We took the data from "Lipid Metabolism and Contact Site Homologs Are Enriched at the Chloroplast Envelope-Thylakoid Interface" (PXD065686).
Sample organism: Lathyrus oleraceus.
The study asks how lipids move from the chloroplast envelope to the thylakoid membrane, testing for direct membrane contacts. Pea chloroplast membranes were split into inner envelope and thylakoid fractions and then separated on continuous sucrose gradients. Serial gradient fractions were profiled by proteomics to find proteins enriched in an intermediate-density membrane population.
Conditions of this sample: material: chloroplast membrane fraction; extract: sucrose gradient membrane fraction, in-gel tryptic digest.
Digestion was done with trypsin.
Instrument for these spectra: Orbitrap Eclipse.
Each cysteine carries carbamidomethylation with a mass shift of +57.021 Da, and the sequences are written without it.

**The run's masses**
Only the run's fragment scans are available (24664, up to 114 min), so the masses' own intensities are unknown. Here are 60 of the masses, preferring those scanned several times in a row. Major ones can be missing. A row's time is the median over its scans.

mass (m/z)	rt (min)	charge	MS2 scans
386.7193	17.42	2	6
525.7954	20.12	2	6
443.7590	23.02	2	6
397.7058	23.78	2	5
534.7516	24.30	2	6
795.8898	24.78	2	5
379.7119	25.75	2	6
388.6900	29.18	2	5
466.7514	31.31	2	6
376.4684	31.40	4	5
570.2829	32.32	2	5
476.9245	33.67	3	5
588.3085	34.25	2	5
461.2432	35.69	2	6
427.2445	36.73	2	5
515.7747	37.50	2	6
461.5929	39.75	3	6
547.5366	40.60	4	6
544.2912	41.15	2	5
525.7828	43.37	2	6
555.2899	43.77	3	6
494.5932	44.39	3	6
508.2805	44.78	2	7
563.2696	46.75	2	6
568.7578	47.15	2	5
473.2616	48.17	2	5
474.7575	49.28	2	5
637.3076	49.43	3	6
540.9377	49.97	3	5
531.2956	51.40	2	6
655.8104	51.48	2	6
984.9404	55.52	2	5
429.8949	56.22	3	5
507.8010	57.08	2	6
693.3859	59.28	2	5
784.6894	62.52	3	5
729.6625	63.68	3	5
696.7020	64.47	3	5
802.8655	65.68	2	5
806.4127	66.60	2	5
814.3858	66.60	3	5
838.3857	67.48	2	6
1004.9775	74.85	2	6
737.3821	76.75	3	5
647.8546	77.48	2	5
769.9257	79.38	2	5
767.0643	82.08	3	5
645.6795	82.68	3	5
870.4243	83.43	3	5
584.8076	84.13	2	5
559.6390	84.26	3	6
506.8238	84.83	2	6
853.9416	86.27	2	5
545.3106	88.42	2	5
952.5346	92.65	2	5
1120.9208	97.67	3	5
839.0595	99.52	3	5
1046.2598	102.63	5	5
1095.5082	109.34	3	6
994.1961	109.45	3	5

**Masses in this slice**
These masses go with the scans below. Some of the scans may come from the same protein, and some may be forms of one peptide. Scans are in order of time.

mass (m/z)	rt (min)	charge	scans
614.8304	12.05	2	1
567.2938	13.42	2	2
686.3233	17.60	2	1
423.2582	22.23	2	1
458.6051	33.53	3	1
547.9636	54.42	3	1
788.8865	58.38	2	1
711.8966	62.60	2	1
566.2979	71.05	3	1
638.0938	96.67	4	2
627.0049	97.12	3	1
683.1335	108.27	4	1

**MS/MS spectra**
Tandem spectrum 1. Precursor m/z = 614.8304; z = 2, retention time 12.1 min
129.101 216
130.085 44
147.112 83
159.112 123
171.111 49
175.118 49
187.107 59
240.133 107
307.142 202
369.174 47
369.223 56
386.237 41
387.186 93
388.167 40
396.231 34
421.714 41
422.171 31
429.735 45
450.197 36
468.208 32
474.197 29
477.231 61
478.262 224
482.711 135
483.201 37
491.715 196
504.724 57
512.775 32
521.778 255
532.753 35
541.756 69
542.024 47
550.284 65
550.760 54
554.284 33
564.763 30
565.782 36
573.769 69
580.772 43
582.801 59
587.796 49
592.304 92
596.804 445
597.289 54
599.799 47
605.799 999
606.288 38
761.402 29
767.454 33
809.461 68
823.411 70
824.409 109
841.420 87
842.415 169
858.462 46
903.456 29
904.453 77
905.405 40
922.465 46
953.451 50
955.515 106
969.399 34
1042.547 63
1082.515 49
Candidate: SVSPSQEKPAAK
Estimated confidence: strong
Could also be: none
Marked peaks:
129.101 216 y1-H2O
130.085 44 y1-NH3
147.112 83 y1
159.112 123 a2
171.111 49 ?
175.118 49 ?
187.107 59 b2
240.133 107 int. PAA
307.142 202 ?
369.174 47 ?
369.223 56 ?
386.237 41 y4
387.186 93 ?
388.167 40 ?
396.231 34 ?
421.714 41 ?
422.171 31 ?
429.735 45 y8 2+
450.197 36 ?
468.208 32 ?
474.197 29 ?
477.231 61 ?
478.262 224 y9 2+
482.711 135 ?
483.201 37 ?
491.715 196 ?
504.724 57 ?
512.775 32 y10-H2O 2+
521.778 255 y10 2+
532.753 35 ?
541.756 69 ?
542.024 47 ?
550.284 65 ?
550.760 54 ?
554.284 33 ?
564.763 30 ?
565.782 36 ?
573.769 69 ?
580.772 43 ?
582.801 59 ?
587.796 49 ?
592.304 92 ?
596.804 445 ?
597.289 54 ?
599.799 47 ?
605.799 999 ?
606.288 38 ?
761.402 29 ?
767.454 33 ?
809.461 68 ?
823.411 70 ?
824.409 109 ?
841.420 87 ?
842.415 169 ?
858.462 46 y8
903.456 29 ?
904.453 77 ?
905.405 40 ?
922.465 46 b9-H2O
953.451 50 ?
955.515 106 y9
969.399 34 ?
1042.547 63 y10
1082.515 49 ?

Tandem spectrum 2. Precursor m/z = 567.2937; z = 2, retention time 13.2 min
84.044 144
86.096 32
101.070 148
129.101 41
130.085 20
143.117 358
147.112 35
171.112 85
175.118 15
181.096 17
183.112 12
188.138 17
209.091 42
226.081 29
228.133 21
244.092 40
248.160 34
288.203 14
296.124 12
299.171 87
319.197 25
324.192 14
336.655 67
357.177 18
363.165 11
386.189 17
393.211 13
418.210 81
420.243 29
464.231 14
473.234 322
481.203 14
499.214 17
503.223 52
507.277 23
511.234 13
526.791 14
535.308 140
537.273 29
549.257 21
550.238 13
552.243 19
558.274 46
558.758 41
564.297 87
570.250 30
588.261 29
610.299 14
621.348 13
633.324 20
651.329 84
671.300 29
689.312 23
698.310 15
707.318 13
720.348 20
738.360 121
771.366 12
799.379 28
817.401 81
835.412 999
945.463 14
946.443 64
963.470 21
Candidate: GIQPSSGSTATK
Estimated confidence: very strong
Could also be: none
Marked peaks:
84.044 144 imm Q-NH3
86.096 32 imm L/I
101.070 148 imm Q
129.101 41 y1-H2O
130.085 20 y1-NH3
143.117 358 a2
147.112 35 y1
171.112 85 b2
175.118 15 ?
181.096 17 ?
183.112 12 ?
188.138 17 ?
209.091 42 ?
226.081 29 ?
228.133 21 ?
244.092 40 ?
248.160 34 y2
288.203 14 ?
296.124 12 ?
299.171 87 b3
319.197 25 y3
324.192 14 ?
336.655 67 ?
357.177 18 ?
363.165 11 ?
386.189 17 ?
393.211 13 ?
418.210 81 y9 2+
420.243 29 y4
464.231 14 ?
473.234 322 y10-H2O 2+
481.203 14 ?
499.214 17 ?
503.223 52 ?
507.277 23 y5
511.234 13 ?
526.791 14 ?
535.308 140 ?
537.273 29 ?
549.257 21 ?
550.238 13 ?
552.243 19 ?
558.274 46 ?
558.758 41 ?
564.297 87 y6
570.250 30 ?
588.261 29 ?
610.299 14 ?
621.348 13 ?
633.324 20 y7-H2O
651.329 84 y7
671.300 29 ?
689.312 23 ?
698.310 15 ?
707.318 13 ?
720.348 20 y8-H2O
738.360 121 y8
771.366 12 ?
799.379 28 ?
817.401 81 y9-H2O
835.412 999 y9
945.463 14 y10-H2O
946.443 64 y10-NH3
963.470 21 y10

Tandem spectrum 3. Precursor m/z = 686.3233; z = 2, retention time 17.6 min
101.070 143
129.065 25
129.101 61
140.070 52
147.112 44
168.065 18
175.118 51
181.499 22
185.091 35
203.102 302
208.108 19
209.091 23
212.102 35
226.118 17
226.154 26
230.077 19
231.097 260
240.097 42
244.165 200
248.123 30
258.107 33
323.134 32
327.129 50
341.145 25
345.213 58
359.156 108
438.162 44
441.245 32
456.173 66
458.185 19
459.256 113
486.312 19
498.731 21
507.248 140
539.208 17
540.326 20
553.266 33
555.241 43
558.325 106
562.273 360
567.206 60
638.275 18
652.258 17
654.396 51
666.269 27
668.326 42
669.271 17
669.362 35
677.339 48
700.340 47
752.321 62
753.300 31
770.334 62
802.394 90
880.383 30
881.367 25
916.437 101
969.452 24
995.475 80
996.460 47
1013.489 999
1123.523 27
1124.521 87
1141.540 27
Candidate: TEQPNDEVNTPK
Estimated confidence: very strong
Could also be: none
Marked peaks:
101.070 143 imm Q
129.065 25 ?
129.101 61 y1-H2O
140.070 52 ?
147.112 44 y1
168.065 18 ?
175.118 51 ?
181.499 22 ?
185.091 35 ?
203.102 302 a2
208.108 19 ?
209.091 23 ?
212.102 35 int. PN
226.118 17 int. QP
226.154 26 y2-H2O
230.077 19 int. ND
231.097 260 b2
240.097 42 int. EQ-H2O
244.165 200 y2
248.123 30 ?
258.107 33 int. EQ
323.134 32 ?
327.129 50 int. PND
341.145 25 b3-H2O
345.213 58 y3
359.156 108 b3
438.162 44 ?
441.245 32 y4-H2O
456.173 66 int. PNDE
458.185 19 int. NDEV
459.256 113 y4
486.312 19 ?
498.731 21 y9-NH3 2+
507.248 140 y9 2+
539.208 17 ?
540.326 20 ?
553.266 33 ?
555.241 43 int. PNDEV
558.325 106 y5
562.273 360 y10-H2O 2+
567.206 60 ?
638.275 18 ?
652.258 17 ?
654.396 51 ?
666.269 27 ?
668.326 42 ?
669.271 17 ?
669.362 35 y6-H2O
677.339 48 ?
700.340 47 ?
752.321 62 ?
753.300 31 ?
770.334 62 ?
802.394 90 y7
880.383 30 ?
881.367 25 ?
916.437 101 y8
969.452 24 ?
995.475 80 y9-H2O
996.460 47 y9-NH3
1013.489 999 y9
1123.523 27 ?
1124.521 87 y10-NH3
1141.540 27 y10

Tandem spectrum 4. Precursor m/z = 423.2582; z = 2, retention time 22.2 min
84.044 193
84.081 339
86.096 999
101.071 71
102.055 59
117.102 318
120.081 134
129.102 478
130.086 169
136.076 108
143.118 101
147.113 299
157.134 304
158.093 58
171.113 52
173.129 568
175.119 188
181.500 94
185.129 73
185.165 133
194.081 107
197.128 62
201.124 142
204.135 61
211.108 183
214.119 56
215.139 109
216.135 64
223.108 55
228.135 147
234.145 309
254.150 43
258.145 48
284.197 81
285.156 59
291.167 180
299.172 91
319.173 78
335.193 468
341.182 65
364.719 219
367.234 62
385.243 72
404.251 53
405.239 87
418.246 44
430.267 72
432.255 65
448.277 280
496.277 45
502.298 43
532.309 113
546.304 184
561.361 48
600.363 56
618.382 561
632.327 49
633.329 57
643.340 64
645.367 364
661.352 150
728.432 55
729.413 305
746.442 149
Candidate: VQGILTSK
Estimated confidence: very strong
Could also be: none
Marked peaks:
84.044 193 imm Q-NH3
84.081 339 imm K-NH3
86.096 999 imm L/I
101.071 71 imm Q
102.055 59 ?
117.102 318 ?
120.081 134 ?
129.102 478 y1-H2O
130.086 169 y1-NH3
136.076 108 ?
143.118 101 int. GI-CO
147.113 299 y1
157.134 304 ?
158.093 58 ?
171.113 52 int. GI
173.129 568 ?
175.119 188 ?
181.500 94 ?
185.129 73 ?
185.165 133 ?
194.081 107 ?
197.128 62 int. LT-H2O
201.124 142 ?
204.135 61 ?
211.108 183 b2-NH3
214.119 56 ?
215.139 109 int. LT
216.135 64 y2-H2O
223.108 55 ?
228.135 147 b2
234.145 309 y2
254.150 43 ?
258.145 48 ?
284.197 81 int. GIL
285.156 59 b3
291.167 180 ?
299.172 91 int. QGI
319.173 78 ?
335.193 468 y3
341.182 65 ?
364.719 219 y7-H2O 2+
367.234 62 ?
385.243 72 int. GILT
404.251 53 ?
405.239 87 ?
418.246 44 ?
430.267 72 y4-H2O
432.255 65 ?
448.277 280 y4
496.277 45 ?
502.298 43 ?
532.309 113 ?
546.304 184 ?
561.361 48 y5
600.363 56 ?
618.382 561 y6
632.327 49 ?
633.329 57 ?
643.340 64 ?
645.367 364 ?
661.352 150 ?
728.432 55 y7-H2O
729.413 305 y7-NH3
746.442 149 y7
Likely also present: ALEGALSGK, 2+, precursor 423.24. Ions: 185.129 b2 | 204.135 y2 | 291.167 y3 | 404.251 y4 | 532.309 y6 | 661.352 y7

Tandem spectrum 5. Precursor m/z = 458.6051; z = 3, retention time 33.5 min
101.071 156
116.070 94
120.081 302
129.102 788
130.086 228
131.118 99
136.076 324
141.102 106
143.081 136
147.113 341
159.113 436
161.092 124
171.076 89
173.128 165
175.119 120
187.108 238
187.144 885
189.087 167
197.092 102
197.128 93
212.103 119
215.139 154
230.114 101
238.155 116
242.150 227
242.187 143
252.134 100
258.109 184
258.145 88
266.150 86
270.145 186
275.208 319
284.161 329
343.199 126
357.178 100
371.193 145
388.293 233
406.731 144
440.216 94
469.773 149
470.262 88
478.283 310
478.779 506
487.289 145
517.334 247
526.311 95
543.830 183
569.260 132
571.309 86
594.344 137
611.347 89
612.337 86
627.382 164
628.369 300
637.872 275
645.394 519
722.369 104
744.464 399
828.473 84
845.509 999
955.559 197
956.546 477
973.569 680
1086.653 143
Candidate: VSTIQTVQELKK
Estimated confidence: very strong
Could also be: none
Marked peaks:
101.071 156 imm Q
116.070 94 ?
120.081 302 ?
129.102 788 y1-H2O
130.086 228 y1-NH3
131.118 99 ?
136.076 324 ?
141.102 106 ?
143.081 136 ?
147.113 341 y1
159.113 436 a2
161.092 124 int. ST-CO
171.076 89 int. ST-H2O
173.128 165 ?
175.119 120 ?
187.108 238 b2
187.144 885 int. TI-CO
189.087 167 int. ST
197.092 102 ?
197.128 93 int. TI-H2O
212.103 119 int. QT-H2O
215.139 154 int. TI
230.114 101 int. QT
238.155 116 ?
242.150 227 int. IQ
242.187 143 int. LK
252.134 100 ?
258.109 184 int. QE
258.145 88 ?
266.150 86 ?
270.145 186 b3-H2O
275.208 319 y2
284.161 329 ?
343.199 126 int. TIQ
357.178 100 int. VQE
371.193 145 int. QEL
388.293 233 y3
406.731 144 ?
440.216 94 ?
469.773 149 ?
470.262 88 int. VQEL
478.283 310 y8-H2O 2+
478.779 506 y8-NH3 2+
487.289 145 y8 2+
517.334 247 y4
526.311 95 ?
543.830 183 y9 2+
569.260 132 ?
571.309 86 ?
594.344 137 ?
611.347 89 ?
612.337 86 b6-H2O
627.382 164 y5-H2O
628.369 300 y5-NH3
637.872 275 y11 2+
645.394 519 y5
722.369 104 ?
744.464 399 y6
828.473 84 ?
845.509 999 y7
955.559 197 y8-H2O
956.546 477 y8-NH3
973.569 680 y8
1086.653 143 y9

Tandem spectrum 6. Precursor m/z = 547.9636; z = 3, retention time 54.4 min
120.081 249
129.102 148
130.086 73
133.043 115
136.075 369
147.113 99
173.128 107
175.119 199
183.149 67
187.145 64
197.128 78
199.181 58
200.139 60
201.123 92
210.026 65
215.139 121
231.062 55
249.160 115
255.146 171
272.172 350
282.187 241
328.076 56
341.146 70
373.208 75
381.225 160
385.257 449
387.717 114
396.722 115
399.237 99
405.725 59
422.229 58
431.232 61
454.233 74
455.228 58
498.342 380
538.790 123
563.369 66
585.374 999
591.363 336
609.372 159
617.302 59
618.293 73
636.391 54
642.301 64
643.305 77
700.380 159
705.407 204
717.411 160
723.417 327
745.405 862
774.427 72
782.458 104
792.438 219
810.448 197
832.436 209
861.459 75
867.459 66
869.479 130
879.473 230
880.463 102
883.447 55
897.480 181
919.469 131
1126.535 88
Candidate: EIRPINSSCSILPR
Estimated confidence: very strong
Could also be: none
Marked peaks:
120.081 249 ?
129.102 148 ?
130.086 73 ?
133.043 115 imm C(cam)
136.075 369 ?
147.113 99 ?
173.128 107 int. SI-CO
175.119 199 y1
183.149 67 ?
187.145 64 ?
197.128 78 ?
199.181 58 ?
200.139 60 ?
201.123 92 int. SI
210.026 65 ?
215.139 121 a2
231.062 55 ?
249.160 115 ?
255.146 171 y2-NH3
272.172 350 y2
282.187 241 ?
328.076 56 ?
341.146 70 ?
373.208 75 y6 2+
381.225 160 b3-H2O
385.257 449 y3
387.717 114 ?
396.722 115 b7-H2O 2+
399.237 99 b3
405.725 59 b7 2+
422.229 58 ?
431.232 61 ?
454.233 74 ?
455.228 58 ?
498.342 380 y4
538.790 123 ?
563.369 66 ?
585.374 999 y5
591.363 336 b5-H2O
609.372 159 b5
617.302 59 ?
618.293 73 ?
636.391 54 ?
642.301 64 ?
643.305 77 ?
700.380 159 y12 2+
705.407 204 b6-H2O
717.411 160 ?
723.417 327 b6
745.405 862 y6
774.427 72 ?
782.458 104 a7
792.438 219 b7-H2O
810.448 197 b7
832.436 209 y7
861.459 75 ?
867.459 66 ?
869.479 130 ?
879.473 230 b8-H2O
880.463 102 ?
883.447 55 ?
897.480 181 b8
919.469 131 y8
1126.535 88 b10-H2O

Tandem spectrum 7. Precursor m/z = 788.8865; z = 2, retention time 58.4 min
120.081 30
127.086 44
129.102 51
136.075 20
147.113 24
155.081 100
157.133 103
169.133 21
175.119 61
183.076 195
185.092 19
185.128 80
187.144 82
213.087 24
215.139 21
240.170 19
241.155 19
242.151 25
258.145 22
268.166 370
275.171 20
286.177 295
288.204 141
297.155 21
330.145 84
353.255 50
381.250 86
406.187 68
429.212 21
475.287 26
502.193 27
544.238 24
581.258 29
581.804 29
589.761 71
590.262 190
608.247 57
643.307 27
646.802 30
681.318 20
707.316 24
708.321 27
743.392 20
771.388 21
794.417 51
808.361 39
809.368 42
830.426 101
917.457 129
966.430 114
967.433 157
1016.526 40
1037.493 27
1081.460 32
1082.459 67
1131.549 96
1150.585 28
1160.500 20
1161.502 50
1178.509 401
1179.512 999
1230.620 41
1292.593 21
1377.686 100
Candidate: ALTIPDGTTVSDACR
Estimated confidence: very strong
Could also be: none
Marked peaks:
120.081 30 ?
127.086 44 ?
129.102 51 ?
136.075 20 ?
147.113 24 ?
155.081 100 ?
157.133 103 a2
169.133 21 ?
175.119 61 y1
183.076 195 ?
185.092 19 ?
185.128 80 b2
187.144 82 ?
213.087 24 ?
215.139 21 ?
240.170 19 ?
241.155 19 ?
242.151 25 ?
258.145 22 ?
268.166 370 b3-H2O
275.171 20 ?
286.177 295 b3
288.204 141 ?
297.155 21 ?
330.145 84 ?
353.255 50 ?
381.250 86 b4-H2O
406.187 68 y3
429.212 21 ?
475.287 26 ?
502.193 27 ?
544.238 24 ?
581.258 29 ?
581.804 29 ?
589.761 71 y11 2+
590.262 190 ?
608.247 57 y5
643.307 27 ?
646.802 30 ?
681.318 20 ?
707.316 24 y6
708.321 27 ?
743.392 20 ?
771.388 21 ?
794.417 51 ?
808.361 39 y7
809.368 42 ?
830.426 101 ?
917.457 129 ?
966.430 114 y9
967.433 157 ?
1016.526 40 ?
1037.493 27 ?
1081.460 32 y10
1082.459 67 ?
1131.549 96 ?
1150.585 28 ?
1160.500 20 y11-H2O
1161.502 50 ?
1178.509 401 y11
1179.512 999 ?
1230.620 41 ?
1292.593 21 ?
1377.686 100 ?

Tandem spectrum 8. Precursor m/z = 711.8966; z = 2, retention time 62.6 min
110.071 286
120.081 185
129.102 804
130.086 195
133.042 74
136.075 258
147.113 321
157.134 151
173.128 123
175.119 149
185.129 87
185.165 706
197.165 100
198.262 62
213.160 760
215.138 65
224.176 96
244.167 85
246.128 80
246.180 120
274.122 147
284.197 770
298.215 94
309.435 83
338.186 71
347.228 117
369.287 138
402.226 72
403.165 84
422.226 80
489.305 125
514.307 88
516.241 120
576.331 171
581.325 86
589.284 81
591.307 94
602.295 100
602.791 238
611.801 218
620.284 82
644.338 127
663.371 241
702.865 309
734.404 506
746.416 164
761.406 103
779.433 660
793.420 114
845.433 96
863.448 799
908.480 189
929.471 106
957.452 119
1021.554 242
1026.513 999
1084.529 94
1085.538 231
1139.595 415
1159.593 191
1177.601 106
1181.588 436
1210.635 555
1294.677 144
Candidate: VLALYEASSTQIK
Estimated confidence: very strong
Could also be: none
Marked peaks:
110.071 286 ?
120.081 185 ?
129.102 804 y1-H2O
130.086 195 y1-NH3
133.042 74 ?
136.075 258 imm Y
147.113 321 y1
157.134 151 int. LA-CO
173.128 123 ?
175.119 149 ?
185.129 87 int. LA
185.165 706 a2
197.165 100 ?
198.262 62 ?
213.160 760 b2
215.138 65 ?
224.176 96 ?
244.167 85 ?
246.128 80 ?
246.180 120 ?
274.122 147 ?
284.197 770 b3
298.215 94 int. LAL
309.435 83 ?
338.186 71 ?
347.228 117 ?
369.287 138 ?
402.226 72 ?
403.165 84 ?
422.226 80 ?
489.305 125 y4
514.307 88 ?
516.241 120 ?
576.331 171 y5
581.325 86 ?
589.284 81 ?
591.307 94 ?
602.295 100 ?
602.791 238 ?
611.801 218 ?
620.284 82 ?
644.338 127 ?
663.371 241 y6
702.865 309 ?
734.404 506 y7
746.416 164 ?
761.406 103 ?
779.433 660 ?
793.420 114 ?
845.433 96 y8-H2O
863.448 799 y8
908.480 189 ?
929.471 106 ?
957.452 119 ?
1021.554 242 ?
1026.513 999 y9
1084.529 94 ?
1085.538 231 ?
1139.595 415 y10
1159.593 191 ?
1177.601 106 ?
1181.588 436 ?
1210.635 555 y11
1294.677 144 ?

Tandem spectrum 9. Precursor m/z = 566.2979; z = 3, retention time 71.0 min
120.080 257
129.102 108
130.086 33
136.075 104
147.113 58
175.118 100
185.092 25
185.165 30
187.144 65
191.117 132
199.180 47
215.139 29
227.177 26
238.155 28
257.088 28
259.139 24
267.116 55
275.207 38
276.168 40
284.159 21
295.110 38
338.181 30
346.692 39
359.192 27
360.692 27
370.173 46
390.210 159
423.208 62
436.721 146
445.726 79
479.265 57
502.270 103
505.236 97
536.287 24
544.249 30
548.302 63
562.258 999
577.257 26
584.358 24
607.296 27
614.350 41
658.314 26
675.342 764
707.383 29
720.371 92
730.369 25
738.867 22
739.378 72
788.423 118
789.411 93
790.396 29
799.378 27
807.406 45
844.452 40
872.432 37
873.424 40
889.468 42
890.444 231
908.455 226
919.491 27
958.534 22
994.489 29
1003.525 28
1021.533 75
Candidate: M(+15.99)FKPSLSTILGDNTR as its M+1 isotope
Estimated confidence: very strong
Could also be: none
Marked peaks:
120.080 257 imm F
129.102 108 ?
130.086 33 ?
136.075 104 ?
147.113 58 ?
175.118 100 y1
185.092 25 int. PS
185.165 30 ?
187.144 65 int. TI-CO
191.117 132 ?
199.180 47 int. IL-CO
215.139 29 int. TI
227.177 26 int. IL
238.155 28 ?
257.088 28 ?
259.139 24 y2-NH3
267.116 55 a2
275.207 38 ?
276.168 40 y2
284.159 21 ?
295.110 38 b2
338.181 30 y6 2+
346.692 39 ?
359.192 27 ?
360.692 27 b6 2+
370.173 46 ?
390.210 159 y3
423.208 62 b3
436.721 146 y8-NH3 2+
445.726 79 b8-H2O 2+
479.265 57 ?
502.270 103 b9-H2O 2+
505.236 97 y4
536.287 24 y10-H2O 2+
544.249 30 y5-H2O
548.302 63 ?
562.258 999 y5
577.257 26 ?
584.358 24 ?
607.296 27 b5
614.350 41 ?
658.314 26 y6-NH3
675.342 764 y6
707.383 29 ?
720.371 92 b6
730.369 25 ?
738.867 22 ?
739.378 72 ?
788.423 118 y7
789.411 93 b7-H2O
790.396 29 ?
799.378 27 ?
807.406 45 b7
844.452 40 b8-CH4SO
872.432 37 y8-NH3
873.424 40 ?
889.468 42 y8
890.444 231 b8-H2O
908.455 226 b8
919.491 27 ?
958.534 22 ?
994.489 29 ?
1003.525 28 b9-H2O
1021.533 75 b9

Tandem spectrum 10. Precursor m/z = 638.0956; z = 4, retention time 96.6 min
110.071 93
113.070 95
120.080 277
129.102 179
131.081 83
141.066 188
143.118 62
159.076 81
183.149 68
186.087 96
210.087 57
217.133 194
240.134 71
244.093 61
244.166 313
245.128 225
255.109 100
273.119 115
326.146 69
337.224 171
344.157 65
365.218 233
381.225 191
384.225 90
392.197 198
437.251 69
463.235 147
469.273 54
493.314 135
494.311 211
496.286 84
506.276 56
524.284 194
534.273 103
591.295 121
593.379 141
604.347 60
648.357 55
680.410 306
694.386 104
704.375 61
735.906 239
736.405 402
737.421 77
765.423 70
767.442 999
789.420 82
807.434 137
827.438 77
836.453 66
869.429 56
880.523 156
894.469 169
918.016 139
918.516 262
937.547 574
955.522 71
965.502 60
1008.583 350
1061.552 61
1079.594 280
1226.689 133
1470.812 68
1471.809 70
Candidate: GGASADQKPGPIPFFAAGISSVLHPK
Estimated confidence: very strong
Could also be: none
Marked peaks:
110.071 93 imm H
113.070 95 ?
120.080 277 imm F
129.102 179 y1-H2O
131.081 83 int. AS-CO
141.066 188 int. AS-H2O
143.118 62 ?
159.076 81 int. AS
183.149 68 ?
186.087 96 b3
210.087 57 ?
217.133 194 int. PF-CO
240.134 71 ?
244.093 61 int. DQ
244.166 313 y2
245.128 225 int. PF
255.109 100 b4-H2O
273.119 115 b4
326.146 69 b5-H2O
337.224 171 ?
344.157 65 b5
365.218 233 int. PGPI
381.225 191 y3
384.225 90 y7 2+
392.197 198 int. PFF
437.251 69 int. SVLH
463.235 147 int. PFFA
469.273 54 y9 2+
493.314 135 ?
494.311 211 y4
496.286 84 y10-NH3 2+
506.276 56 ?
524.284 194 ?
534.273 103 int. PFFAA
591.295 121 int. PFFAAG
593.379 141 y5
604.347 60 ?
648.357 55 ?
680.410 306 y6
694.386 104 ?
704.375 61 ?
735.906 239 y14 2+
736.405 402 y14 2+ M+1
737.421 77 ?
765.423 70 ?
767.442 999 y7
789.420 82 ?
807.434 137 ?
827.438 77 ?
836.453 66 ?
869.429 56 ?
880.523 156 y8
894.469 169 ?
918.016 139 y18 2+
918.516 262 y18 2+ M+1
937.547 574 y9
955.522 71 ?
965.502 60 ?
1008.583 350 y10
1061.552 61 ?
1079.594 280 ?
1226.689 133 y12
1470.812 68 y14
1471.809 70 y14 M+1

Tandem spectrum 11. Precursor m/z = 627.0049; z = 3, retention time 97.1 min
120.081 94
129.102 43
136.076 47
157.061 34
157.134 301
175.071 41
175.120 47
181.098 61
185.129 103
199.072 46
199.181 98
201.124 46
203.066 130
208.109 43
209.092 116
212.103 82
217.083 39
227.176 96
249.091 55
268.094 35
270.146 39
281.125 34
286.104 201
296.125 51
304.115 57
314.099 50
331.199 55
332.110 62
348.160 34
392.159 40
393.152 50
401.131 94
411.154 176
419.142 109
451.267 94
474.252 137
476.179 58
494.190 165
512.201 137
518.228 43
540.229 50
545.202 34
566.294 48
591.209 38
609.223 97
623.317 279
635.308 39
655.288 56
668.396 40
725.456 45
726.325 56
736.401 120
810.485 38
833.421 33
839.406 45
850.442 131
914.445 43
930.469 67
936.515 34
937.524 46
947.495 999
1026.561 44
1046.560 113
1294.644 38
Candidate: AIISSLTM(+15.99)VPNIGDIYR
Estimated confidence: very strong
Could also be: none
Marked peaks:
120.081 94 ?
129.102 43 ?
136.076 47 imm Y
157.061 34 int. SS-H2O
157.134 301 a2
175.071 41 int. SS
175.120 47 y1
181.098 61 ?
185.129 103 b2
199.072 46 ?
199.181 98 int. II-CO
201.124 46 int. IS
203.066 130 ?
208.109 43 ?
209.092 116 ?
212.103 82 int. PN
217.083 39 ?
227.176 96 int. II
249.091 55 int. TM(+15.99)
268.094 35 ?
270.146 39 ?
281.125 34 ?
286.104 201 ?
296.125 51 ?
304.115 57 ?
314.099 50 ?
331.199 55 ?
332.110 62 ?
348.160 34 int. TM(+15.99)V
392.159 40 ?
393.152 50 ?
401.131 94 ?
411.154 176 ?
419.142 109 ?
451.267 94 y3
474.252 137 y8 2+
476.179 58 ?
494.190 165 ?
512.201 137 ?
518.228 43 ?
540.229 50 ?
545.202 34 ?
566.294 48 y4
591.209 38 ?
609.223 97 ?
623.317 279 y5
635.308 39 ?
655.288 56 ?
668.396 40 b7-H2O
725.456 45 ?
726.325 56 ?
736.401 120 y6
810.485 38 ?
833.421 33 y7-NH3
839.406 45 ?
850.442 131 y7
914.445 43 ?
930.469 67 y8-NH3
936.515 34 ?
937.524 46 ?
947.495 999 y8
1026.561 44 ?
1046.560 113 y9
1294.644 38 y11

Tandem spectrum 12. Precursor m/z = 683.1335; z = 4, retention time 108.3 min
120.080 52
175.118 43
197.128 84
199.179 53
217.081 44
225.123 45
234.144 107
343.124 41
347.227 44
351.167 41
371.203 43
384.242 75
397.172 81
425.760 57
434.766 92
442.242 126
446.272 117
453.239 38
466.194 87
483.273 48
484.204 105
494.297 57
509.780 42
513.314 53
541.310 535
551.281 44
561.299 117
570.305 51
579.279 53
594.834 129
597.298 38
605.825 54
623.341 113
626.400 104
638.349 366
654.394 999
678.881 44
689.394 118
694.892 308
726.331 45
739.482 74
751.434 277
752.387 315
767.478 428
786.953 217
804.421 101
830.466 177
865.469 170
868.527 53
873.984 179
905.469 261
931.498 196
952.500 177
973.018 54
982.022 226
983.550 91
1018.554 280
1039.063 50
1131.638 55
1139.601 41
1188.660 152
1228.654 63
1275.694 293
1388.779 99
Candidate: RVDAVLLTDSSALLSGILTDKDVATR
Estimated confidence: very strong
Could also be: none
Marked peaks:
120.080 52 b2-NH3 2+
175.118 43 y1
197.128 84 ?
199.179 53 ?
217.081 44 int. TD
225.123 45 ?
234.144 107 ?
343.124 41 ?
347.227 44 ?
351.167 41 ?
371.203 43 b3
384.242 75 b7 2+
397.172 81 ?
425.760 57 b8-H2O 2+
434.766 92 b8 2+
442.242 126 b4
446.272 117 y4
453.239 38 y8 2+
466.194 87 ?
483.273 48 b9-H2O 2+
484.204 105 ?
494.297 57 ?
509.780 42 y9 2+
513.314 53 a5
541.310 535 b5
551.281 44 ?
561.299 117 y5
570.305 51 b11-H2O 2+
579.279 53 ?
594.834 129 y11 2+
597.298 38 ?
605.825 54 b12-H2O 2+
623.341 113 ?
626.400 104 a6
638.349 366 y12 2+
654.394 999 b6
678.881 44 precursor-NH3 4+
689.394 118 y6
694.892 308 y13 2+
726.331 45 ?
739.482 74 a7
751.434 277 y14 2+
752.387 315 ?
767.478 428 b7
786.953 217 y15 2+
804.421 101 y7
830.466 177 y16 2+
865.469 170 y17-NH3 2+
868.527 53 b8
873.984 179 y17 2+
905.469 261 y8
931.498 196 y18 2+
952.500 177 ?
973.018 54 y19-H2O 2+
982.022 226 y19 2+
983.550 91 b9
1018.554 280 y9
1039.063 50 ?
1131.638 55 y10
1139.601 41 b11-H2O
1188.660 152 y11
1228.654 63 b12
1275.694 293 y12
1388.779 99 y13

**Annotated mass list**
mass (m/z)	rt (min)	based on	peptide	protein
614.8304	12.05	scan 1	SVSPSQEKPAAK	polyribonucleotide nucleotidyltransferase (A0A9D5B2D4)
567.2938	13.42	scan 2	GIQPSSGSTATK	CBS domain-containing protein cbscbspb3 (A0A9D4WL89)
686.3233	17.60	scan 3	TEQPNDEVNTPK	polyribonucleotide nucleotidyltransferase (A0A9D5B2D4)
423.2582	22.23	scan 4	VQGILTSK	CBS domain-containing protein cbscbspb3 (A0A9D4WL89)
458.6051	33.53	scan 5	VSTIQTVQELKK	peptidylprolyl isomerase (A0A9D5A039)
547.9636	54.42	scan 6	EIRPINSSCSILPR	polyribonucleotide nucleotidyltransferase (A0A9D5B2D4)
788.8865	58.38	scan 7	ALTIPDGTTVSDACR	CBS domain-containing protein cbscbspb3 (A0A9D4WL89)
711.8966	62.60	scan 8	VLALYEASSTQIK	Plasma membrane-associated cation-binding protein 1 (A0A9D5BM68)
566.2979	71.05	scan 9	M(+15.99)FKPSLSTILGDNTR as its M+1 isotope	CBS domain-containing protein cbscbspb3 (A0A9D4WL89)
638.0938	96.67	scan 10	GGASADQKPGPIPFFAAGISSVLHPK	coproporphyrinogen oxidase (A0A9D4Y9E5)
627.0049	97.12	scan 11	AIISSLTM(+15.99)VPNIGDIYR	polyribonucleotide nucleotidyltransferase (A0A9D5B2D4)
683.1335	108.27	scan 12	RVDAVLLTDSSALLSGILTDKDVATR	CBS domain-containing protein cbscbspb3 (A0A9D4WL89)

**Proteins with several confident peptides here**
- Scans 1, 3, 6 and 11: 4 peptides of polyribonucleotide nucleotidyltransferase (KIW84_032907, A0A9D5B2D4). These scans cover residues 452-465, 747-763, 863-874 and 897-908 of its 936 residues.
- Scans 2, 4, 7, 9 and 12: 5 peptides of CBS domain-containing protein cbscbspb3 (KIW84_051893, A0A9D4WL89). These scans cover residues 46-60, 66-91, 196-210, 243-250 and 477-488 of its 520 residues.